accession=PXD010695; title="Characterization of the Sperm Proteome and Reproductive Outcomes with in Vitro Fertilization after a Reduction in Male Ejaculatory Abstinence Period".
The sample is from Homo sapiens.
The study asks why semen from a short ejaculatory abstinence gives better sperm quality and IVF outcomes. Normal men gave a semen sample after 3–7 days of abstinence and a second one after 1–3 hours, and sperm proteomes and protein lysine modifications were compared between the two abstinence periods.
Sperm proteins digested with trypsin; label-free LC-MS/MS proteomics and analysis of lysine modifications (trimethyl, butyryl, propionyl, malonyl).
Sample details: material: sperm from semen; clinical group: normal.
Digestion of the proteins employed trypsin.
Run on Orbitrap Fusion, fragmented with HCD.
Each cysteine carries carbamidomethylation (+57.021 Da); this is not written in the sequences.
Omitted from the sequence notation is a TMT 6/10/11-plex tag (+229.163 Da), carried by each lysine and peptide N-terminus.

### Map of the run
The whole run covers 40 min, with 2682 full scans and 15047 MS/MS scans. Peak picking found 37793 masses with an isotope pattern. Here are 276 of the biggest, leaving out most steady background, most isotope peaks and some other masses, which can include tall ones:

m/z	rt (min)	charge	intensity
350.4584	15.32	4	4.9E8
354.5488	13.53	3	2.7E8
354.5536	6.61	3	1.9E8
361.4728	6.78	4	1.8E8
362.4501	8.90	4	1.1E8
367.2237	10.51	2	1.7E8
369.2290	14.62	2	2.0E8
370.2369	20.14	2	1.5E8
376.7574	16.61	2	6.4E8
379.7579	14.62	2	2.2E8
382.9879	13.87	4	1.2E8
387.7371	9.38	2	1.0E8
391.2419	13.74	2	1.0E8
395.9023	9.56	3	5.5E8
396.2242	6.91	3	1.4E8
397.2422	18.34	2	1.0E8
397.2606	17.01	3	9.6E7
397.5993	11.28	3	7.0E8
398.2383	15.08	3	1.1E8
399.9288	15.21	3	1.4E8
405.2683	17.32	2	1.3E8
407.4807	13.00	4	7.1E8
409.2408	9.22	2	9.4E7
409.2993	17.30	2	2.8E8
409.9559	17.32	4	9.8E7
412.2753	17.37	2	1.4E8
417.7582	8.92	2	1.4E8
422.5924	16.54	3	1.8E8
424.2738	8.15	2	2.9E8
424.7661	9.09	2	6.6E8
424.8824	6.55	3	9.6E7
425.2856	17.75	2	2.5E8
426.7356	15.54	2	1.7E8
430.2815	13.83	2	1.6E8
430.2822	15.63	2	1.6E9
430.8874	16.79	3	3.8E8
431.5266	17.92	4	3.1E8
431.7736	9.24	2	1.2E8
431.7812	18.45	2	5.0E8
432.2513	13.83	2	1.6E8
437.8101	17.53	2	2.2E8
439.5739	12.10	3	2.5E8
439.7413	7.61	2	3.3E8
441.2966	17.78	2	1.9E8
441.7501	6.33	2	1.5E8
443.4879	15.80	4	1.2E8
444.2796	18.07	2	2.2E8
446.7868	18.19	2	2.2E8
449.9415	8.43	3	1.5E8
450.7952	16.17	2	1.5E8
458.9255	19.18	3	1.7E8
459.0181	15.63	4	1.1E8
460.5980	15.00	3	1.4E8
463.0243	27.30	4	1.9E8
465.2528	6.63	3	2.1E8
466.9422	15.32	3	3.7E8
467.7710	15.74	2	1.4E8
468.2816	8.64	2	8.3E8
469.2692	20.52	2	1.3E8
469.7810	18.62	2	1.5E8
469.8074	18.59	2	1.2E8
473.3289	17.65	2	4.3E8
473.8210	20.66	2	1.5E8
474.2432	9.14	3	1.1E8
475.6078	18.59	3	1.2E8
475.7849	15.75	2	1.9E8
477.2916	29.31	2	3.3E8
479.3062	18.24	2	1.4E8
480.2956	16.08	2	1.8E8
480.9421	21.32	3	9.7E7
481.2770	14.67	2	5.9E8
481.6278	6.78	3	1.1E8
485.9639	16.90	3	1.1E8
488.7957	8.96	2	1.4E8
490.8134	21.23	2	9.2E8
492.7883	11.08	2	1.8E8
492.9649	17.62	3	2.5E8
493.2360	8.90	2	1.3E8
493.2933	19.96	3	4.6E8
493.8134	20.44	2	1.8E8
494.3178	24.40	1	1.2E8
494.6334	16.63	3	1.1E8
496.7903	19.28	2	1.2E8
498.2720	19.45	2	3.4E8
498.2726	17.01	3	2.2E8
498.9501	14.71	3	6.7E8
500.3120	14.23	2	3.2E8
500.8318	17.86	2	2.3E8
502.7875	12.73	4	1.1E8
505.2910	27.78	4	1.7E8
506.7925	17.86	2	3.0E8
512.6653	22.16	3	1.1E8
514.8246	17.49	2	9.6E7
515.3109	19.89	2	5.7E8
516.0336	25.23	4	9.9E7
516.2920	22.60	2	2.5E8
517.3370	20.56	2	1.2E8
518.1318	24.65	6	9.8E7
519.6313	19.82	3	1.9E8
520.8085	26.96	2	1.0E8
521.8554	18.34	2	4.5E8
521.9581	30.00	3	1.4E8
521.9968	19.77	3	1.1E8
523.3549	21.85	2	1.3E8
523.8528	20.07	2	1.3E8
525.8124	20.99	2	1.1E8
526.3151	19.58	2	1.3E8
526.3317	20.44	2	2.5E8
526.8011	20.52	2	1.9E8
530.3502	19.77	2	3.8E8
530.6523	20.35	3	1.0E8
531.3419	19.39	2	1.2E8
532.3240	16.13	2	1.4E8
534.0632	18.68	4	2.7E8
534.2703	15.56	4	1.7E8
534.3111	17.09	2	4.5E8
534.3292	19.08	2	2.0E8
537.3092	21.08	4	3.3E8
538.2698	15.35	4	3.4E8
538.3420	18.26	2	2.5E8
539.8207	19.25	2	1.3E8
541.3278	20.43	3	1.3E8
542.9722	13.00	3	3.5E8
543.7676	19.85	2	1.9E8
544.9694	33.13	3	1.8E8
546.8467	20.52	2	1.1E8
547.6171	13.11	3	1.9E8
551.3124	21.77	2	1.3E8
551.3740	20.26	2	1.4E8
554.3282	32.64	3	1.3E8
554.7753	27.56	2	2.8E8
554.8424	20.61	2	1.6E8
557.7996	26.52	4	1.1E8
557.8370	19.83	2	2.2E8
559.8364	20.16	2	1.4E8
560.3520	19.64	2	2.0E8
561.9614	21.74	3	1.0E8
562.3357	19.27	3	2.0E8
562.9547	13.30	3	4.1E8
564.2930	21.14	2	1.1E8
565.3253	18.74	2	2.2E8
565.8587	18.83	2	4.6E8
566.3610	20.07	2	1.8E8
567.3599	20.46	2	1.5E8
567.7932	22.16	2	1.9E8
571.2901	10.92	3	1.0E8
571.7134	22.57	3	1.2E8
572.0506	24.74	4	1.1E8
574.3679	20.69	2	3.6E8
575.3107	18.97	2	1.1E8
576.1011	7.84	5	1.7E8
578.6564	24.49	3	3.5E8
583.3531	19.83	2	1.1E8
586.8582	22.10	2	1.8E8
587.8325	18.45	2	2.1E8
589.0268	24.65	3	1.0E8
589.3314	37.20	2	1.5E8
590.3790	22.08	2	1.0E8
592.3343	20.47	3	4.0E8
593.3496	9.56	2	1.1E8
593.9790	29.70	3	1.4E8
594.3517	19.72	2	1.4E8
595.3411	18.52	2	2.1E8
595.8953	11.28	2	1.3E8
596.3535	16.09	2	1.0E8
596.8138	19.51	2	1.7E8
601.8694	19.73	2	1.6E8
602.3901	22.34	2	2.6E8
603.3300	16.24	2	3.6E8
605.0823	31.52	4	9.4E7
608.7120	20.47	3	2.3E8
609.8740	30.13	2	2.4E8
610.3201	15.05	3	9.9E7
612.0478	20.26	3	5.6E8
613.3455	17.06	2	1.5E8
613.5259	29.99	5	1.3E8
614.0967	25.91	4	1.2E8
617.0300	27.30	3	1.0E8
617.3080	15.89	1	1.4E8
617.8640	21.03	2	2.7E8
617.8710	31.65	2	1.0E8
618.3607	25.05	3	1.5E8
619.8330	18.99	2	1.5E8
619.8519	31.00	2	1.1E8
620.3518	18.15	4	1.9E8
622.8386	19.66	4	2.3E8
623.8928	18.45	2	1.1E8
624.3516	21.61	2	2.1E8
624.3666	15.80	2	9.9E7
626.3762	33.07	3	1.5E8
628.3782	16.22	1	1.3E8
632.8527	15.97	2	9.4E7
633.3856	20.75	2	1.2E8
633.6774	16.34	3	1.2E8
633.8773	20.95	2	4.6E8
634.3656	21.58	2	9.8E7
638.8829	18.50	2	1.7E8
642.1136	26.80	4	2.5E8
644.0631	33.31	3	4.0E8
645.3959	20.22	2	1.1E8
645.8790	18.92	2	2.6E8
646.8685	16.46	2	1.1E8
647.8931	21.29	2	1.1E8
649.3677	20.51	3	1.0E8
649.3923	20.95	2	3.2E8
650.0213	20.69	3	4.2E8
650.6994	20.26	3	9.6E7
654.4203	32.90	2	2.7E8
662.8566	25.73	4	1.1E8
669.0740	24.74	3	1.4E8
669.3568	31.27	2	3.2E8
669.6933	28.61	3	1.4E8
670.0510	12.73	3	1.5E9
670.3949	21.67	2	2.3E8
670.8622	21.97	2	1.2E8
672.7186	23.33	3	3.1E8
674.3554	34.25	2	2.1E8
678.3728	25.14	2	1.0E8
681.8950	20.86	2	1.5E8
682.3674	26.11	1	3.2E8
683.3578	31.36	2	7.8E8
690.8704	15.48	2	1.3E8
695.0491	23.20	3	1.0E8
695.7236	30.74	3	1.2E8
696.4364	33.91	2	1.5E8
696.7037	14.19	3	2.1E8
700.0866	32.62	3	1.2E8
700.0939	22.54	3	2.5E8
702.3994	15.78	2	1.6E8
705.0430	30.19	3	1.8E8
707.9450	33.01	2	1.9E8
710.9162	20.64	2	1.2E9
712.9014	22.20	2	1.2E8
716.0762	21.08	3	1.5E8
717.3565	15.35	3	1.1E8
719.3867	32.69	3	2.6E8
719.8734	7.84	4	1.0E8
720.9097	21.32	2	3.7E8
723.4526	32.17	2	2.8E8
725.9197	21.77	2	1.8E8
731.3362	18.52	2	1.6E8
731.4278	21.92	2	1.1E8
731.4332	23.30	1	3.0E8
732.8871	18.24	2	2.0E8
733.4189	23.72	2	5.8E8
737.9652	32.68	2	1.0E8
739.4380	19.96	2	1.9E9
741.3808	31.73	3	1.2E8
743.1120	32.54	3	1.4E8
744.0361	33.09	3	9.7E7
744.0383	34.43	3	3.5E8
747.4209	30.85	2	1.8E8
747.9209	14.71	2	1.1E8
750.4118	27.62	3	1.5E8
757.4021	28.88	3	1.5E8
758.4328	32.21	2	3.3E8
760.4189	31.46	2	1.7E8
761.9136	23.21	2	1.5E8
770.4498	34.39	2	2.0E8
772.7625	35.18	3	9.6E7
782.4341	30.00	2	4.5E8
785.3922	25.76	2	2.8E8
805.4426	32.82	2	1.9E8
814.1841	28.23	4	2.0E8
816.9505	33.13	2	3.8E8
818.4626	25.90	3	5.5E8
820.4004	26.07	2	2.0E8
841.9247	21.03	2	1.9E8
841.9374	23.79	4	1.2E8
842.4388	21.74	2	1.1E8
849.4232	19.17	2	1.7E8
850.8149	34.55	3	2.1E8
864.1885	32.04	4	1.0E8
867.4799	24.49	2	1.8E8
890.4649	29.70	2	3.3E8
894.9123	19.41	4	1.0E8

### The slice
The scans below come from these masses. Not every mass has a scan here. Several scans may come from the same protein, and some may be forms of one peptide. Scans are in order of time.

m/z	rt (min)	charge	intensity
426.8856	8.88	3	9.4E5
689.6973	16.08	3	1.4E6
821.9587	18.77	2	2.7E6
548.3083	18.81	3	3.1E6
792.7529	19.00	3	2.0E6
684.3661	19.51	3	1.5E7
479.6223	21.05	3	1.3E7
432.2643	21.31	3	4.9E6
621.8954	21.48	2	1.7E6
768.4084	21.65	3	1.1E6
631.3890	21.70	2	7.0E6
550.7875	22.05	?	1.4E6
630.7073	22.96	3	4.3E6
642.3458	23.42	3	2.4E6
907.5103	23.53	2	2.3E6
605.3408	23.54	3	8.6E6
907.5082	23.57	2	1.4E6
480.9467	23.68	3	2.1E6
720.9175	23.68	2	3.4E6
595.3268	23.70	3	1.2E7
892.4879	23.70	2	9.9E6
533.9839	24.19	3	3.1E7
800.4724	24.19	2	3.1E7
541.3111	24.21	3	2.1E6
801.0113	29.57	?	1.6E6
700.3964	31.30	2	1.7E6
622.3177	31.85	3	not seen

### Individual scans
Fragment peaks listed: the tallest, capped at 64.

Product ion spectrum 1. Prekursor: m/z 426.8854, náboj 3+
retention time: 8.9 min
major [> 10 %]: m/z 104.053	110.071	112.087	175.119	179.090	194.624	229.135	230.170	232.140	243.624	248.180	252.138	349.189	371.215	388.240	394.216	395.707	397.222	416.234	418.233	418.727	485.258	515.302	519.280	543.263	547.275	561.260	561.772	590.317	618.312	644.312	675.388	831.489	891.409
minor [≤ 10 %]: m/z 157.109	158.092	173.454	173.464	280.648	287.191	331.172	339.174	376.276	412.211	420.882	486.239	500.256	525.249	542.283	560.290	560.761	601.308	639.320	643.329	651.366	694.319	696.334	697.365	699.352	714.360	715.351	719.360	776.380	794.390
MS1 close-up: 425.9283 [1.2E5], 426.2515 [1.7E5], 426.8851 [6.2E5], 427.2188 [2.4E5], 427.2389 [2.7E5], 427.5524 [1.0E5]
Putative IDs:
#1 GEMATGN(deam)GRR (prob. 99%)
Source protein: Prefoldin subunit 3 (VBP1, P61758)
Identified fragments:
imm(M): 104.053
imm(R-17): 112.087
y1-18: 157.109
y1-17: 158.092
y1: 175.119
y3(2+): 194.624
cleaved tag: 230.170
y4-17(2+): 243.624
y4(2+): 252.138
y5(2+): 280.648
b1: 287.191
y6(2+): 331.172
y3-17: 371.215
y3: 388.240
b2: 416.234
parent-18(3+): 420.882
y4-18: 485.258
y4-17: 486.239
a3: 519.280
y5-17: 543.263
b3: 547.275
y5: 560.290
a4: 590.317
b4: 618.312
y6-18: 643.329
y6-17: 644.312
y7-18: 714.360
y7-17: 715.351
b5: 719.360
b6: 776.380
b7: 891.409

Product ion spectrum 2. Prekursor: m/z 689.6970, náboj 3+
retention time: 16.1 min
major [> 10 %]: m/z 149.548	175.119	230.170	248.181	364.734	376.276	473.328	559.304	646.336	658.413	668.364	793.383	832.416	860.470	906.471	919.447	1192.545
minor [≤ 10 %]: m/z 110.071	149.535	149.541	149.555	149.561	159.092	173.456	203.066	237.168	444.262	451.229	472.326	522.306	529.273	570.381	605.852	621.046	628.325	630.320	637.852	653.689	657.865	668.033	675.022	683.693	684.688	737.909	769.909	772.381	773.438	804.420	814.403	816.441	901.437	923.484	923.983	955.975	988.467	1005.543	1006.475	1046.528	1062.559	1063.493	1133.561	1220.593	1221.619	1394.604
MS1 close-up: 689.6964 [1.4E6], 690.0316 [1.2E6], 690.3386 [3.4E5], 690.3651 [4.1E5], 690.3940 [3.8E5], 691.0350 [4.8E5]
Putative IDs:
#1 TTRPETM(ox)VIYTPQER (prob. 90%)
Source protein: Transketolase-like protein 1 (TKTL1, P51854)
Identified fragments:
y1: 175.119
cleaved tag: 230.170
y4: 529.273
y5: 630.320
b9(2+): 637.852
parent-64(3+): 668.364
parent-18(3+): 683.693
b11(2+): 769.909
y6: 793.383
y7: 906.471
y8: 1005.543

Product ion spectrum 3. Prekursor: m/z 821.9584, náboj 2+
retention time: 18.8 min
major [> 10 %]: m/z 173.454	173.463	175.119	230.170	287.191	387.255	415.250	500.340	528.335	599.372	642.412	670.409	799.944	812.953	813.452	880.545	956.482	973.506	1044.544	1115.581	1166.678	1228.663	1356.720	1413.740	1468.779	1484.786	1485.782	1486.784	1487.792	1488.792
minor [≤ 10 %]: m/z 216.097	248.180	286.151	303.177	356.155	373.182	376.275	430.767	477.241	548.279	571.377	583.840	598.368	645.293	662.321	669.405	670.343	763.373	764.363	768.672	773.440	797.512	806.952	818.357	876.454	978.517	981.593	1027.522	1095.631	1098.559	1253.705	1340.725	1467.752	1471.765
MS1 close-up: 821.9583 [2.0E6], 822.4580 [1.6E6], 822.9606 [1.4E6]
Putative IDs:
#1 GQLAAPLTNASSQR (prob. 99%)
Source protein: IQ domain-containing protein N (IQCN, Q9H0B3)
Identified fragments:
y1: 175.119
internal-TN: 216.097
cleaved tag: 230.170
y2-17: 286.151
b1: 287.191
y2: 303.177
y3-17: 373.182
a2: 387.255
b2: 415.250
y4: 477.241
a3: 500.340
b3: 528.335
y5: 548.279
a4: 571.377
b4: 599.372
a5: 642.412
y6-17: 645.293
y6: 662.321
b5: 670.409
y7: 763.373
parent-18(2+): 812.953
parent-17(2+): 813.452
y8: 876.454
b7: 880.545
y9-17: 956.482
y9: 973.506
b8: 981.593
y10-17: 1027.522
y10: 1044.544
b9: 1095.631
y11-17: 1098.559
y11: 1115.581
b10: 1166.678
y12: 1228.663
b11: 1253.705
b12: 1340.725
y13: 1356.720

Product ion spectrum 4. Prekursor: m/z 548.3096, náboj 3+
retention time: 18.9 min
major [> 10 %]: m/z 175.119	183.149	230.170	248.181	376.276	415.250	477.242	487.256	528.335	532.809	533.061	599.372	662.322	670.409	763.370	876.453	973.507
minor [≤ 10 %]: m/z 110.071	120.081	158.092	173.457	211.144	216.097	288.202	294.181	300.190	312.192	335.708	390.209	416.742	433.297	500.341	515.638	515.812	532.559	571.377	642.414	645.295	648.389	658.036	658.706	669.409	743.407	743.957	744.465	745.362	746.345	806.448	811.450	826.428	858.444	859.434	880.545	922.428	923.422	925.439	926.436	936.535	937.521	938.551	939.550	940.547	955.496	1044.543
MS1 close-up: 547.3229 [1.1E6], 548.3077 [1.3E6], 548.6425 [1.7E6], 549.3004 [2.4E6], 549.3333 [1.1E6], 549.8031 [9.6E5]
The same neutral mass as scan 3, in a different charge state and at about the same time. The peaks in common include scan 3's b7, y1, y4, y6, y7, y8, y9 and y10.
Putative IDs:
#1 GQLAAPLTNASSQR (prob. 99%)
Source protein: IQ domain-containing protein N (IQCN, Q9H0B3)
Identified fragments:
y1-17: 158.092
y1: 175.119
internal-PL-28: 183.149
internal-PL: 211.144
internal-TN: 216.097
cleaved tag: 230.170
internal-PLT-18: 294.181
internal-PLT: 312.192
y3: 390.209
b2: 415.250
y4: 477.242
y9(2+): 487.256
a3: 500.341
b3: 528.335
a4: 571.377
b4: 599.372
a5: 642.414
y6-17: 645.295
y6: 662.322
b5: 670.409
y7-18: 745.362
y7-17: 746.345
y7: 763.370
y8-18: 858.444
y8-17: 859.434
y8: 876.453
b7: 880.545
y9-18: 955.496
y9: 973.507
y10: 1044.543

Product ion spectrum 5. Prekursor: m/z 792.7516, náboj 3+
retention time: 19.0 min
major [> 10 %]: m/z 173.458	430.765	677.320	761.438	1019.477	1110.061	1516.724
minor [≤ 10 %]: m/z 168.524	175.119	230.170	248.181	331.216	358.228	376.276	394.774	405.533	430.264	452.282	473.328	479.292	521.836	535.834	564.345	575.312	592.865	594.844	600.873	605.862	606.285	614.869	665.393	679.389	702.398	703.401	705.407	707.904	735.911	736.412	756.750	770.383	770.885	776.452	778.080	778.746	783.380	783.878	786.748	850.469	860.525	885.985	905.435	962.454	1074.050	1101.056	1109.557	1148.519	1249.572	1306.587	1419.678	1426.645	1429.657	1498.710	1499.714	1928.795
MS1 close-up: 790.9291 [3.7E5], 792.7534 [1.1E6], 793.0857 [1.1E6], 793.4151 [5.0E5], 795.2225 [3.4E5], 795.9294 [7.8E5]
Putative IDs:
#1 TKGDPLGTEGGLDASNTER (prob. 99%)
Source protein: Receptor-type tyrosine-protein phosphatase eta (PTPRJ, Q12913)
Identified fragments:
y1: 175.119
cleaved tag: 230.170
b1: 331.216
b4(2+): 430.765
b5(2+): 479.292
b6(2+): 535.834
b7(2+): 564.345
b8-18(2+): 605.862
y5: 606.285
b8(2+): 614.869
y6: 677.320
b9(2+): 679.389
b10(2+): 707.904
b11(2+): 736.412
parent-18(3+): 786.748
b13(2+): 850.469
b4: 860.525
b14(2+): 885.985
y8: 905.435
y9: 962.454
y10: 1019.477
y11: 1148.519
y12: 1249.572
y13: 1306.587
y14: 1419.678
y15-18: 1498.710
y15-18 13C: 1499.714
y15: 1516.724

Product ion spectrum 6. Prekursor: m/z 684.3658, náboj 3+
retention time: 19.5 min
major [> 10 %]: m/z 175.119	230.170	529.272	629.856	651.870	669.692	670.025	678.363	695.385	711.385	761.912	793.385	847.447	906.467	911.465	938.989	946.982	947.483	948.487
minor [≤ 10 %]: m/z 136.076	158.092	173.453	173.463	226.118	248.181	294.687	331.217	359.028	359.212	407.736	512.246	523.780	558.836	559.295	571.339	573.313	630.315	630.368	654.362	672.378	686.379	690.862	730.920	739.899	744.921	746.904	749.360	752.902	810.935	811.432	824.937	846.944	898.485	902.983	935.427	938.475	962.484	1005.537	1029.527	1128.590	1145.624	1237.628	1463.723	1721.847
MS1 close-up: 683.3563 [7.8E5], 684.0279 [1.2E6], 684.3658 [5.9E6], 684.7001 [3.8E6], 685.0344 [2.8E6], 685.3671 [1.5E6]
Against scan 2, this peptide measures about 15.99 Da lighter. Shared peaks include scan 2's y1, y4, y5, y6, y7 and y8. Shifted by that mass, divided by the ion's charge: scan 2's b9(2+) to 629.856, b11(2+) to 761.912.
Putative IDs:
#1 TTRPETMVIYTPQER (prob. 99%)
Source protein: Transketolase-like protein 1 (TKTL1, P51854)
Identified fragments:
imm(Y): 136.076
y1-17: 158.092
y1: 175.119
cleaved tag: 230.170
b3(2+): 294.687
b1: 331.217
b5(2+): 407.736
y4-17: 512.246
b7(2+): 523.780
y4: 529.272
b3-17: 571.339
b8(2+): 573.313
b9(2+): 629.856
y5: 630.315
parent-18(3+): 678.363
b10(2+): 711.385
b11-18(2+): 752.902
b11(2+): 761.912
y6: 793.385
b6-17: 898.485
y7: 906.467
b14(2+): 938.989
y8: 1005.537
b7-17: 1029.527
b8-17: 1128.590
b8: 1145.624
y10: 1237.628
y12: 1463.723

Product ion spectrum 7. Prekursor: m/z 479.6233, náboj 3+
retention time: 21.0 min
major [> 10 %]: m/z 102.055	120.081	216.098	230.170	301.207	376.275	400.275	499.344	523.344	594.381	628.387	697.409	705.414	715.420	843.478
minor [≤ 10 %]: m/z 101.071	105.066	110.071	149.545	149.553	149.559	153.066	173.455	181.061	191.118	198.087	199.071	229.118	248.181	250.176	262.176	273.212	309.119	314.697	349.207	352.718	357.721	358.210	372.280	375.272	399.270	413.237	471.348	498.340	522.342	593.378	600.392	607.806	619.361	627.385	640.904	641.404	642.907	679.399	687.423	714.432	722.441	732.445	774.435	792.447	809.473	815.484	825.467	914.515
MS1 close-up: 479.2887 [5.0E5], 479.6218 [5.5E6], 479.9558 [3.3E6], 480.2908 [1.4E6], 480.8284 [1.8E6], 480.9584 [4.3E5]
Putative IDs:
#1 AVVESQAFK (prob. 99%)
Source protein: IQ domain-containing protein N (IQCN, Q9H0B3)
Identified fragments:
imm(Q): 101.071
imm(E): 102.055
imm(F): 120.081
internal-SQ-18: 198.087
internal-SQ: 216.098
internal-VE: 229.118
cleaved tag: 230.170
y2(2+): 262.176
a1: 273.212
b1: 301.207
a2: 372.280
y1: 376.275
b2: 400.275
a3: 471.348
b3: 499.344
y2: 523.344
y3: 594.381
a4: 600.392
b4: 628.387
a5: 687.423
b5-18: 697.409
y4-17: 705.414
b5: 715.420
y4: 722.441
y5-17: 792.447
y5: 809.473
a6: 815.484
b6-18: 825.467
b6: 843.478
b7: 914.515

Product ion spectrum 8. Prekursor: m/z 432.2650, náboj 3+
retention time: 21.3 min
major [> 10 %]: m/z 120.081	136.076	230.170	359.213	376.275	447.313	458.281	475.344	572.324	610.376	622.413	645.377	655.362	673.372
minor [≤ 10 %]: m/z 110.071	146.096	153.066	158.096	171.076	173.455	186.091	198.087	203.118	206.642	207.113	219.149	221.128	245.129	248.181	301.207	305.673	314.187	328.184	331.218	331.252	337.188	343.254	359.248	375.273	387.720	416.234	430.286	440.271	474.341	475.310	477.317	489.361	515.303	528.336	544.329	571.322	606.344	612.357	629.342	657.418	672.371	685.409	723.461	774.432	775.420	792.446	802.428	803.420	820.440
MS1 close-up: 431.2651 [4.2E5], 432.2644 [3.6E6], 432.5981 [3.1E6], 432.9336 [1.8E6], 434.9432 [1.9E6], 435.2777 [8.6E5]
Putative IDs:
#1 EVNTFVK (prob. 99%)
Source protein: Deoxyguanosine kinase, mitochondrial (DGUOK, Q16854)
Identified fragments:
imm(F): 120.081
cleaved tag: 230.170
a1: 331.218
b1: 359.213
y1-17: 359.248
y1: 376.275
a2: 430.286
b2-18: 440.271
b2: 458.281
y2: 475.344
a3: 544.329
b3: 572.324
y3: 622.413
a4: 645.377
b4-18: 655.362
b4: 673.372
y4: 723.461
a5: 792.446
b5-18: 802.428
b5-17: 803.420
b5: 820.440

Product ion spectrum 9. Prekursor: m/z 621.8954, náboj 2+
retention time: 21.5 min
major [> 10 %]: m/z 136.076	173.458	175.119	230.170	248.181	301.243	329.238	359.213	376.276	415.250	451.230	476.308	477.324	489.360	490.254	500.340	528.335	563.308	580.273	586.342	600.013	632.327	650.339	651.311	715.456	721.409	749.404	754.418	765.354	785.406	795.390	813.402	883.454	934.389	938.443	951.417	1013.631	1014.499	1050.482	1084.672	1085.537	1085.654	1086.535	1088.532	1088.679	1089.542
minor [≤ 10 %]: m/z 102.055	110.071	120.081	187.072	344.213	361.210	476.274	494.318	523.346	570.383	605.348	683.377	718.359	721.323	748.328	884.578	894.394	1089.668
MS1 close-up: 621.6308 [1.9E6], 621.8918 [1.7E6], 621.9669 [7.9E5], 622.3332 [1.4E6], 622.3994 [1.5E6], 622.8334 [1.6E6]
Putative IDs:
#1 GQIPEIK (prob. 90%)
Source protein: Prefoldin subunit 3 (VBP1, P61758)
Identified fragments:
imm(E): 102.055
cleaved tag: 230.170
y1: 376.276
b2: 415.250
y2: 489.360
a3: 500.340
b3: 528.335
y4: 715.456

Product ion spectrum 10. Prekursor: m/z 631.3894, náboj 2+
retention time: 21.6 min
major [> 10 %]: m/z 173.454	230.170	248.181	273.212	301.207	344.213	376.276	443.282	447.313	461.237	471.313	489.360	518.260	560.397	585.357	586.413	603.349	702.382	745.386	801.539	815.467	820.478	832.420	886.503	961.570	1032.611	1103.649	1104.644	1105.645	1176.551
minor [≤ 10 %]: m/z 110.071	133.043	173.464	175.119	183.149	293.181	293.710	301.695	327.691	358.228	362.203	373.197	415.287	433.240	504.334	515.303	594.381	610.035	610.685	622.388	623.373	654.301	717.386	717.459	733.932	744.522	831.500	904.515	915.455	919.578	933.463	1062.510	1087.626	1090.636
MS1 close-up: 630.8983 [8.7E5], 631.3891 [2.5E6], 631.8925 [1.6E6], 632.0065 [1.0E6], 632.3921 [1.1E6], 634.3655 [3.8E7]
Putative IDs:
#1 ACGLALAK (prob. 98%)
Source protein: Transketolase-like protein 1 (TKTL1, P51854)
Identified fragments:
imm(C(cam)): 133.043
cleaved tag: 230.170
a1: 273.212
b1: 301.207
y1: 376.276
a2: 433.240
y2: 447.313
b2: 461.237
b3: 518.260
y3: 560.397
parent-18(2+): 622.388
b5: 702.382
y5: 744.522
y6: 801.539
b6: 815.467
b7: 886.503
y7: 961.570
Likely also present: AGLNCSTENMPIK, charge 3, m/z 631.67; its peaks: b2 358.228, b3 471.313, y2 489.360, b4 585.357, y3 586.413, b5 745.386, y5 831.500, b6 832.420, b7 933.463, b8 1062.510, b9 1176.551

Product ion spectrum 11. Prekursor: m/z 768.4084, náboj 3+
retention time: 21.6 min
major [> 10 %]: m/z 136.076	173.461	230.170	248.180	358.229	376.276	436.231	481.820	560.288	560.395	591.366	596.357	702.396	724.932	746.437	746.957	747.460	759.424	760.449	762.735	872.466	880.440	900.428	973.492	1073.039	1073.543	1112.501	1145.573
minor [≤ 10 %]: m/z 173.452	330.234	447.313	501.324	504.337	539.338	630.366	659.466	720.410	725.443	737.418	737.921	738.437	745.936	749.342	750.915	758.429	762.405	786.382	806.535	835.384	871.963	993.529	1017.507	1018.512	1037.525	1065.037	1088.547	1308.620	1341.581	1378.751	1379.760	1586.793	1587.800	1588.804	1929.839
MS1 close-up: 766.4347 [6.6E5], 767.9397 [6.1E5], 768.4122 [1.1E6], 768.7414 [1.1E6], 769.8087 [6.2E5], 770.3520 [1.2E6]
Putative IDs:
#1 QSDPENPDNDRFVLAK (prob. 99%)
Source protein: Transketolase-like protein 1 (TKTL1, P51854)
Identified fragments:
cleaved tag: 230.170
y4(2+): 330.234
b1: 358.229
y1: 376.276
y2: 447.313
y6(2+): 481.820
y7(2+): 539.338
b3: 560.288
y3: 560.395
y8(2+): 596.357
y4: 659.466
y10(2+): 702.396
b11(2+): 749.342
y11(2+): 759.424
parent-18(3+): 762.405
parent-17(3+): 762.735
b5: 786.382
y5: 806.535
y13(2+): 872.466
b6: 900.428
y15(2+): 973.492
b8: 1112.501
b10: 1341.581

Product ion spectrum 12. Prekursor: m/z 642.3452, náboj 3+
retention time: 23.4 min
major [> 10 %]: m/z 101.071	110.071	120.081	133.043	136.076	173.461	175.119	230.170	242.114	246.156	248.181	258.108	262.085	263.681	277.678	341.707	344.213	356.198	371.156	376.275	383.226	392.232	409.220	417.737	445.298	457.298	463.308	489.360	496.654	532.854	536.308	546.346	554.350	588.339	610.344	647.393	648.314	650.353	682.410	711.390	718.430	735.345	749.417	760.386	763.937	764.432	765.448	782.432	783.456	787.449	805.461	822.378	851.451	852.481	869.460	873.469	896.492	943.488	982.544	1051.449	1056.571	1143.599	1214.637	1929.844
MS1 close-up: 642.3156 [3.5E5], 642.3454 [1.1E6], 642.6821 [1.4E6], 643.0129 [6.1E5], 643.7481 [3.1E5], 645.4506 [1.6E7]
Putative IDs:
#1 NPLQTCLSATM(ox)SK (prob. 99%)
Source protein: IQ domain-containing protein N (IQCN, Q9H0B3)
Identified fragments:
imm(Q): 101.071
imm(C(cam)): 133.043
cleaved tag: 230.170
internal-TC: 262.085
b1: 344.213
y4(2+): 356.198
y1: 376.275
y2-18: 445.298
y2: 463.308
y3-64: 546.346
b3: 554.350
y3: 610.344
y4-64: 647.393
b4: 682.410
y4: 711.390
y5-64: 718.430
b5-18: 765.448
y5: 782.432
b5: 783.456
y6-64: 805.461
y6-18: 851.451
y6: 869.460
b6: 943.488
y7: 982.544
b7: 1056.571
b8: 1143.599
b9: 1214.637

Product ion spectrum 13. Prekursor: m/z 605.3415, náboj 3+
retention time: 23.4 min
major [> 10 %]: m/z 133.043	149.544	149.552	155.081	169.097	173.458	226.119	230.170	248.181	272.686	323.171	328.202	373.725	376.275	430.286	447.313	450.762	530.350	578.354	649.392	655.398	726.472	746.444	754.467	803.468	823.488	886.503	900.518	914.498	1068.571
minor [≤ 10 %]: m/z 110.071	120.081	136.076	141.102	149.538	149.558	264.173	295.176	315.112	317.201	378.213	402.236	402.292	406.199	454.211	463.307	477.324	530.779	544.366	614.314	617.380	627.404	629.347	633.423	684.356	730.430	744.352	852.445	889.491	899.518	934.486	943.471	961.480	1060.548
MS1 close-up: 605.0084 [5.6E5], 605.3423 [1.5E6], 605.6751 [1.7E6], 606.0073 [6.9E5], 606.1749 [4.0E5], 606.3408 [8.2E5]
Putative IDs:
#1 SLPQVCPGPAMAK (prob. 99%)
Source protein: IQ domain-containing protein N (IQCN, Q9H0B3)
Identified fragments:
imm(C(cam)): 133.043
internal-PA-28: 141.102
internal-PG: 155.081
internal-PA: 169.097
internal-PQ: 226.119
cleaved tag: 230.170
internal-CPG: 315.112
b1: 317.201
internal-PGPA: 323.171
y5(2+): 373.725
y1: 376.275
y6(2+): 402.236
a2: 402.292
b2: 430.286
y2: 447.313
y7(2+): 450.762
internal-PGPAM: 454.211
y8(2+): 530.779
y3: 578.354
a4: 627.404
y4: 649.392
b4: 655.398
y11-17(2+): 684.356
a5: 726.472
y5: 746.444
b5: 754.467
y6: 803.468
a6: 886.503
y7: 900.518
b6: 914.498
y8: 1060.548
b8: 1068.571

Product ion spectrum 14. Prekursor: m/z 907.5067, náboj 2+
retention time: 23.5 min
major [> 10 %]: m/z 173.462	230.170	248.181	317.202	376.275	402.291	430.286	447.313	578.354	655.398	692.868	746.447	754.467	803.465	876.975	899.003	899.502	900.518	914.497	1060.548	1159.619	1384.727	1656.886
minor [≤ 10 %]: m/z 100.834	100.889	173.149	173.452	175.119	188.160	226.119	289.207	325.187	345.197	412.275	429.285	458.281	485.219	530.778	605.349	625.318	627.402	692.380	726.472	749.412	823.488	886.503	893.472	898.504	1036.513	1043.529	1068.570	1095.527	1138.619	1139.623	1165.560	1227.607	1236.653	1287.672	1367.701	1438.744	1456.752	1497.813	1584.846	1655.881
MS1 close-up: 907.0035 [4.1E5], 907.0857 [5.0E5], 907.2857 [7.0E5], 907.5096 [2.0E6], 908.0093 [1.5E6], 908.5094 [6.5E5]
Same neutral mass as scan 13, in a different charge state and at about the same time. Recurring here: scan 13's y1, y2, y3, y5, y6, y7, y8 and y8(2+).
Putative IDs:
#1 SLPQVCPGPAMAK (prob. 99%)
Source protein: IQ domain-containing protein N (IQCN, Q9H0B3)
Identified fragments:
internal-PQ: 226.119
cleaved tag: 230.170
a1: 289.207
b1: 317.202
internal-PQV: 325.187
y1: 376.275
a2: 402.291
b2-18: 412.275
b2: 430.286
y2: 447.313
internal-PQVC: 485.219
y8(2+): 530.778
y3: 578.354
a4: 627.402
b4: 655.398
y11(2+): 692.868
a5: 726.472
y5: 746.447
y12(2+): 749.412
b5: 754.467
y6: 803.465
a6: 886.503
parent-18(2+): 898.504
parent-18(2+) 13C: 899.003
parent-18(2+) 13C2: 899.502
y7: 900.518
b6: 914.497
y8-17: 1043.529
y8: 1060.548
b8: 1068.570
y9: 1159.619
b10: 1236.653
y10: 1287.672
b11: 1367.701
y11: 1384.727
b12: 1438.744
y12: 1497.813

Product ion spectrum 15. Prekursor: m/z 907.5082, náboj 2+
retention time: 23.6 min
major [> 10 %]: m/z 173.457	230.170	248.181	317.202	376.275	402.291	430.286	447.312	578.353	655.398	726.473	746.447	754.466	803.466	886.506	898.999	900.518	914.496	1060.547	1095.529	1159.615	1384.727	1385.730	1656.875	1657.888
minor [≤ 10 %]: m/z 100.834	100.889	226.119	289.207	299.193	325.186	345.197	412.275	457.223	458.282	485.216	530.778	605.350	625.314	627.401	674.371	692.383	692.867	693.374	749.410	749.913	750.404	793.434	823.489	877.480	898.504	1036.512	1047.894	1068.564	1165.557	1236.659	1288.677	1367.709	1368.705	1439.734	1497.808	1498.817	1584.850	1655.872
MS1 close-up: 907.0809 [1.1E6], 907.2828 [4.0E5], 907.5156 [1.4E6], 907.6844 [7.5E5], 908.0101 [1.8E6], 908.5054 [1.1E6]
Same neutral mass as scan 13, at another charge and at about the same time. The peaks in common include scan 13's y1, y2, y3, y5, y6, y7, y8 and y8(2+).
Putative IDs:
#1 SLPQVCPGPAMAK (prob. 99%)
Source protein: IQ domain-containing protein N (IQCN, Q9H0B3)
Identified fragments:
internal-PQ: 226.119
cleaved tag: 230.170
a1: 289.207
b1: 317.202
internal-PQV: 325.186
y1: 376.275
a2: 402.291
b2-18: 412.275
b2: 430.286
y2: 447.312
internal-PQVC: 485.216
y8(2+): 530.778
y3: 578.353
a4: 627.401
b4: 655.398
y11(2+): 692.867
y11(2+) 13C: 693.374
a5: 726.473
y5: 746.447
y12(2+): 749.410
y12(2+) 13C: 749.913
b5: 754.466
y6: 803.466
a6: 886.506
parent-18(2+): 898.504
parent-17(2+): 898.999
y7: 900.518
b6: 914.496
y8: 1060.547
b8: 1068.564
y9: 1159.615
b10: 1236.659
b11: 1367.709
b11 13C: 1368.705
y11: 1384.727
y11 13C: 1385.730
y12: 1497.808
y12 13C: 1498.817

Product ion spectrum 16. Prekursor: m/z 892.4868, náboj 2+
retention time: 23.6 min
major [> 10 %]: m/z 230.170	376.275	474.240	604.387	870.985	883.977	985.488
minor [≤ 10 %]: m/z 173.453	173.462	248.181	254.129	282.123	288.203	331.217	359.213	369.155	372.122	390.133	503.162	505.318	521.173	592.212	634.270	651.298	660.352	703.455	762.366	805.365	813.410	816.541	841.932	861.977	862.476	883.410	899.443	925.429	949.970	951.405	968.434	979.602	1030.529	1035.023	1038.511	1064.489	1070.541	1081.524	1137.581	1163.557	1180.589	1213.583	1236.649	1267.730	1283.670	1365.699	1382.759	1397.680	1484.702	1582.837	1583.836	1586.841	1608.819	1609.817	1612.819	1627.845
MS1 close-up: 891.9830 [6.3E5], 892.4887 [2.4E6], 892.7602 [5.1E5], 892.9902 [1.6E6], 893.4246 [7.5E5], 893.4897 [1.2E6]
Putative IDs:
#1 SIEM(ox)M(ox)DIVVEK (prob. 95%)
Source protein: Potassium voltage-gated channel subfamily B member 1 (KCNB1, Q14721)
Identified fragments:
cleaved tag: 230.170
y1: 376.275
y2: 505.318
y3: 604.387
y4: 703.455
y5: 816.541
parent-17(2+): 883.977
b6: 968.434
b7: 1081.524
b8: 1180.589

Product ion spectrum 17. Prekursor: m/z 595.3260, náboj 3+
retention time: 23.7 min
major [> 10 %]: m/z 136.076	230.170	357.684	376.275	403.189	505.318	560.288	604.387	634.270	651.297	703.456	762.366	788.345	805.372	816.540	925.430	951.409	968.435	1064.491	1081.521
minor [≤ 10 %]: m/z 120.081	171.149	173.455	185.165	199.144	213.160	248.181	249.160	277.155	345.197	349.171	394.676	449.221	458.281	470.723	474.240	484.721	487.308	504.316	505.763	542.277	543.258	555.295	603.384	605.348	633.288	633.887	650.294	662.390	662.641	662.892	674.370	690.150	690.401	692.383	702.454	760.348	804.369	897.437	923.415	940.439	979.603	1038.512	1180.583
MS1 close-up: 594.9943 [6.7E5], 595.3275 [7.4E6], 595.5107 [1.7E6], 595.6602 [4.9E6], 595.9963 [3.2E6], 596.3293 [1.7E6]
Same neutral mass as scan 16, at another charge and at about the same time. The peaks in common include that scan's b6, b7, b8, y1, y2, y3, y4 and y5.
Putative IDs:
#1 SIEM(ox)M(ox)DIVVEK (prob. 95%)
Source protein: Potassium voltage-gated channel subfamily B member 1 (KCNB1, Q14721)
Identified fragments:
internal-VV-28: 171.149
internal-IV-28: 185.165
internal-VV: 199.144
internal-IV: 213.160
cleaved tag: 230.170
y1: 376.275
y2-18: 487.308
y2: 505.318
y3: 604.387
y4: 703.456
y5: 816.540
a6: 940.439
b6: 968.435
b7: 1081.521
b8: 1180.583

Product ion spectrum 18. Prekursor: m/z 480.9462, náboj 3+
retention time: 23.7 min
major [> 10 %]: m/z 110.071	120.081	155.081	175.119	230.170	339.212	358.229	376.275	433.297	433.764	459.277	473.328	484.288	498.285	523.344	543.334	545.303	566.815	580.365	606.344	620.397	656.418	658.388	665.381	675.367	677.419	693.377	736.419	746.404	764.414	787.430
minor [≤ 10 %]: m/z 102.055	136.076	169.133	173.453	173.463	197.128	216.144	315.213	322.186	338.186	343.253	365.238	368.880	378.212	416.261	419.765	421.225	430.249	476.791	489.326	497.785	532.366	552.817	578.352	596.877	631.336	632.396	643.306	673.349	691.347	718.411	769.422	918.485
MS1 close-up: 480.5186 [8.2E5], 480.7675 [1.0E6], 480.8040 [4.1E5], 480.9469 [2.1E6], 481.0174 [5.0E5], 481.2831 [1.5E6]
Putative IDs:
#1 QTFSAPGFK (prob. 99%)
Source protein: Autophagy-related protein 16-1 (ATG16L1, Q676U5)
Identified fragments:
imm(F): 120.081
internal-PG: 155.081
cleaved tag: 230.170
y4(2+): 339.212
b1: 358.229
y1: 376.275
b2: 459.277
y2: 523.344
a3: 578.352
y3: 580.365
b3: 606.344
a4: 665.381
b4-18: 675.367
y4: 677.419
b4: 693.377
a5: 736.419
b5-18: 746.404
b5: 764.414
b7: 918.485

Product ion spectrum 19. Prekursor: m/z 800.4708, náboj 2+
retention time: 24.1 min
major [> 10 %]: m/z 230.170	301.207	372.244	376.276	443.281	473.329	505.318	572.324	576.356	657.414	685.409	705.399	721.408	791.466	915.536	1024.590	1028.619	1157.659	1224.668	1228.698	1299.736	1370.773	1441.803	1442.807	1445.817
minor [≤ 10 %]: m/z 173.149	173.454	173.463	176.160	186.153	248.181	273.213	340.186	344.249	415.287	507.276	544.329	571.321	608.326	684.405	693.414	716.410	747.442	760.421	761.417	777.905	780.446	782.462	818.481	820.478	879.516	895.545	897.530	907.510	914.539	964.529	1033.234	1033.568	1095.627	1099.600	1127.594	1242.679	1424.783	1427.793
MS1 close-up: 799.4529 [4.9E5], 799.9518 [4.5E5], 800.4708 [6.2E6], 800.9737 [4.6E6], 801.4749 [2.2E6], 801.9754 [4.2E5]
Putative IDs:
#1 AAAELPLEAEK (prob. 99%)
Source protein: IQ domain-containing protein N (IQCN, Q9H0B3)
Identified fragments:
cleaved tag: 230.170
a1: 273.213
b1: 301.207
internal-ELP: 340.186
a2: 344.249
b2: 372.244
y1: 376.276
a3: 415.287
b3: 443.281
y2: 505.318
a4: 544.329
b4: 572.324
y3: 576.356
a5: 657.414
b5: 685.409
y4: 705.399
b6: 782.462
parent-18(2+): 791.466
y5: 818.481
b7: 895.545
y6-18: 897.530
y6: 915.536
b8: 1024.590
y7: 1028.619
b9: 1095.627
y8: 1157.659
b10: 1224.668
y9: 1228.698
y10: 1299.736
Likely also present: GGYTLVSGYPK, charge 2, m/z 800.46; its peaks: y2 473.329, b3 507.276, b4 608.326, y4 693.414, b5 721.408, y5 780.446, b6 820.478, y6 879.516, b7 907.510, b8 964.529, b9 1127.594

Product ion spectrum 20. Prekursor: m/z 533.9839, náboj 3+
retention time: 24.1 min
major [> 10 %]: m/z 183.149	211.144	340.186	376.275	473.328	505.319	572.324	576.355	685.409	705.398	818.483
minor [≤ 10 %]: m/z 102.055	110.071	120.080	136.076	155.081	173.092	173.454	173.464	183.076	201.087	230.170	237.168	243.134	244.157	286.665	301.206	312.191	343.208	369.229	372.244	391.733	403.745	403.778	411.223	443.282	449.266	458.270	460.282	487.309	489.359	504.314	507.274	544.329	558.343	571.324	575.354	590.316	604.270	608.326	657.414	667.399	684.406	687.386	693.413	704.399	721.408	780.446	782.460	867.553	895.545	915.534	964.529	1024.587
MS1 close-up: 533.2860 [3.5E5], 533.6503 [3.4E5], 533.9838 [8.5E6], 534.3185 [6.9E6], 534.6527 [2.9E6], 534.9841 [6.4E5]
The same neutral mass as scan 19, in a different charge state and at about the same time. The peaks in common include that scan's b7, b8, y1, y2, y3, y4, y5 and y6.
Putative IDs:
#1 AAAELPLEAEK (prob. 99%)
Source protein: IQ domain-containing protein N (IQCN, Q9H0B3)
Identified fragments:
imm(E): 102.055
internal-AE-28: 173.092
internal-AE-18: 183.076
internal-LP-28: 183.149
internal-AE: 201.087
internal-LP: 211.144
cleaved tag: 230.170
internal-EL: 243.134
y2-18(2+): 244.157
b1: 301.206
internal-ELP: 340.186
b2: 372.244
y1: 376.275
internal-AELP: 411.223
b3: 443.282
y6-18(2+): 449.266
y6(2+): 458.270
y2-18: 487.309
y2: 505.319
a4: 544.329
y3-18: 558.343
b4: 572.324
y3: 576.355
a5: 657.414
b5-18: 667.399
b5: 685.409
y4-18: 687.386
y4: 705.398
b6: 782.460
y5: 818.483
a7: 867.553
b7: 895.545
y6: 915.534
b8: 1024.587
Likely also present: GGYTLVSGYPK, charge 3, m/z 533.98; its peaks: y2 473.328, b3 507.274, b4 608.326, y4 693.413, b5 721.408, y5 780.446, b8 964.529

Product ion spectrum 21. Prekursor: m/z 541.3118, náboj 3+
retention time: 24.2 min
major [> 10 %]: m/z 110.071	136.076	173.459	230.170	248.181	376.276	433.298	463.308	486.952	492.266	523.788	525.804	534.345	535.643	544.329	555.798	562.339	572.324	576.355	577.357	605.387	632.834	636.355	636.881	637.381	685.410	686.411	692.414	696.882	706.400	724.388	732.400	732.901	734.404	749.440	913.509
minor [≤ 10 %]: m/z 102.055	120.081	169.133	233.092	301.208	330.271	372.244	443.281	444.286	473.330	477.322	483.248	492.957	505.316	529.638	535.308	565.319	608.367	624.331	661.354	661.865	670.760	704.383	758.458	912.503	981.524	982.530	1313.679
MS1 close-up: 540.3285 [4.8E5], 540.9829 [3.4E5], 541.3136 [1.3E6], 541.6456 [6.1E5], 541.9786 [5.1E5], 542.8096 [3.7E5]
Compared with scan 20, this peptide measures about 21.98 Da heavier. Shared peaks include scan 20's b1, b2, b3, b4, b5, y1, y2 and y3.
Putative IDs:
#1 AAAELPLEAEK and a sodium ion in place of a proton (+21.982 Da), position not fixed by the fragments (prob. 90%)
Source protein: IQ domain-containing protein N (IQCN, Q9H0B3)
Identified fragments:
imm(E): 102.055
cleaved tag: 230.170
b1: 301.208
b2: 372.244
y1: 376.276
b3: 443.281
y2: 505.316
y7(2+): 525.804
parent-18(3+): 535.308
a4: 544.329
b4: 572.324
y3: 576.355
b5: 685.410

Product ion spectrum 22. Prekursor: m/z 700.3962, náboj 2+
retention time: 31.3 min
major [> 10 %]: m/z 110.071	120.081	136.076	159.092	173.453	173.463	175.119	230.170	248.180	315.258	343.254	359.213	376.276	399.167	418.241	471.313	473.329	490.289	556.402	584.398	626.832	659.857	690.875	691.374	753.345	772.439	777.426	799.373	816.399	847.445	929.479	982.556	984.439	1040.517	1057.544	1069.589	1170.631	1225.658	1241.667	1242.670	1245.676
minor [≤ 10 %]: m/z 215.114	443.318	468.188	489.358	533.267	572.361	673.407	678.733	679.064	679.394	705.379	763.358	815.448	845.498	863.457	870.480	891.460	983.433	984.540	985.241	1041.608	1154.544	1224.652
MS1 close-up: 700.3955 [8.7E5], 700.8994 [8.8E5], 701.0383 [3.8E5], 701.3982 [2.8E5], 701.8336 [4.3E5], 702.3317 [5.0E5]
Putative IDs:
#1 IQLPWDSVGR (prob. 99%)
Source protein: Hydroxymethylglutaryl-CoA synthase, mitochondrial (HMGCS2, P54868)
Identified fragments:
imm(W): 159.092
y1: 175.119
y2-17: 215.114
cleaved tag: 230.170
a1: 315.258
b1: 343.254
internal-PWD: 399.167
y4: 418.241
a2: 443.318
b2: 471.313
y5: 533.267
a3: 556.402
b3: 584.398
y7-17: 799.373
y7: 816.399
y8: 929.479
b6: 982.556
y9-17: 1040.517
y9: 1057.544
b7: 1069.589

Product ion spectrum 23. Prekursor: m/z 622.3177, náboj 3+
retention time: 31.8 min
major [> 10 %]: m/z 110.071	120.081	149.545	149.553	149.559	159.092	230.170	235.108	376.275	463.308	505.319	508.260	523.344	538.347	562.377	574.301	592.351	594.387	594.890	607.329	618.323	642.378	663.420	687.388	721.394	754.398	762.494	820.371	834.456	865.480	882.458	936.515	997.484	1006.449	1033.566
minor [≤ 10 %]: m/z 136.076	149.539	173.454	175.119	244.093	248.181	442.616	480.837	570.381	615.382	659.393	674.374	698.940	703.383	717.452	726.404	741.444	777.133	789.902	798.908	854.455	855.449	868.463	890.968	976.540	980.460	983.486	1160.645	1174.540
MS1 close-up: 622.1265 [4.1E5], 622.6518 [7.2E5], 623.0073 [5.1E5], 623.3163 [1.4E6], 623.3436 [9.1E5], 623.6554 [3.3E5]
Putative IDs:
#1 YDVFQDFESEK (prob. 99%)
Source protein: Cytoplasmic dynein 2 light intermediate chain 1 (DYNC2LI1, Q8TCX1)
Identified fragments:
imm(F): 120.081
imm(Y): 136.076
cleaved tag: 230.170
internal-QD: 244.093
y1: 376.275
y2: 505.319
b2: 508.260
y3: 592.351
b3: 607.329
y4-18: 703.383
y4: 721.394
a4: 726.404
b4: 754.398
y5: 868.463
b5: 882.458
b6-17: 980.460
y6: 983.486
b6: 997.484

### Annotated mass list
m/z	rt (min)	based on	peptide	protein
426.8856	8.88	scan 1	GEMATGN(deam)GRR	VBP1
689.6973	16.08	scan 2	TTRPETM(ox)VIYTPQER	TKTL1
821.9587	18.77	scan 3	GQLAAPLTNASSQR	IQCN
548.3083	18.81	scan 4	GQLAAPLTNASSQR	IQCN
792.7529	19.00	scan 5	TKGDPLGTEGGLDASNTER	PTPRJ
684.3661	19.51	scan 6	TTRPETMVIYTPQER	TKTL1
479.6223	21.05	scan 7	AVVESQAFK	IQCN
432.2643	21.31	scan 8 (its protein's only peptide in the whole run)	EVNTFVK	DGUOK (rests on one peptide)
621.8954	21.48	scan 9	GQIPEIK	VBP1
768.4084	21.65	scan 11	QSDPENPDNDRFVLAK	TKTL1
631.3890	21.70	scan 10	ACGLALAK	TKTL1
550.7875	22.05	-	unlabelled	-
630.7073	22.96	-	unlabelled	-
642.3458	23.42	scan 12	NPLQTCLSATM(ox)SK	IQCN
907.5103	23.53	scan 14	SLPQVCPGPAMAK	IQCN
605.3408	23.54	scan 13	SLPQVCPGPAMAK	IQCN
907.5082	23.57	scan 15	SLPQVCPGPAMAK	IQCN
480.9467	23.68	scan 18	QTFSAPGFK	ATG16L1
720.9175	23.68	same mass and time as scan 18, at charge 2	QTFSAPGFK	ATG16L1
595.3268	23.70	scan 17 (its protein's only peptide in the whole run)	SIEM(ox)M(ox)DIVVEK	KCNB1 (rests on one peptide)
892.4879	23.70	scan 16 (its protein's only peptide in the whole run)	SIEM(ox)M(ox)DIVVEK	KCNB1 (rests on one peptide)
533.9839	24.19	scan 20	AAAELPLEAEK	IQCN
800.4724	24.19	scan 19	AAAELPLEAEK	IQCN
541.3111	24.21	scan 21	AAAELPLEAEK with a sodium ion in place of a proton (+21.982 Da); the site is not settled	IQCN
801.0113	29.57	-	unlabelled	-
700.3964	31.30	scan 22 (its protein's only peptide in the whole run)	IQLPWDSVGR	HMGCS2 (rests on one peptide)
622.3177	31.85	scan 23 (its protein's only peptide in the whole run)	YDVFQDFESEK	DYNC2LI1 (rests on one peptide)

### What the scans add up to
- Scans 1 and 9: 2 peptides of Prefoldin subunit 3 (VBP1, P61758). These scans cover residues 11-20 and 76-82 of its 197 residues.
- Scans 2, 6, 10 and 11: 3 peptides of Transketolase-like protein 1 (TKTL1, P51854). These scans cover residues 69-84, 294-301 and 446-460 of its 596 residues.
- Scans 3, 4, 7, 12, 13, 14, 15, 19, 20 and 21: 5 peptides of IQ domain-containing protein N (IQCN, Q9H0B3). These scans cover residues 84-92, 440-452, 466-478, 595-605 and 660-673 of its 1180 residues.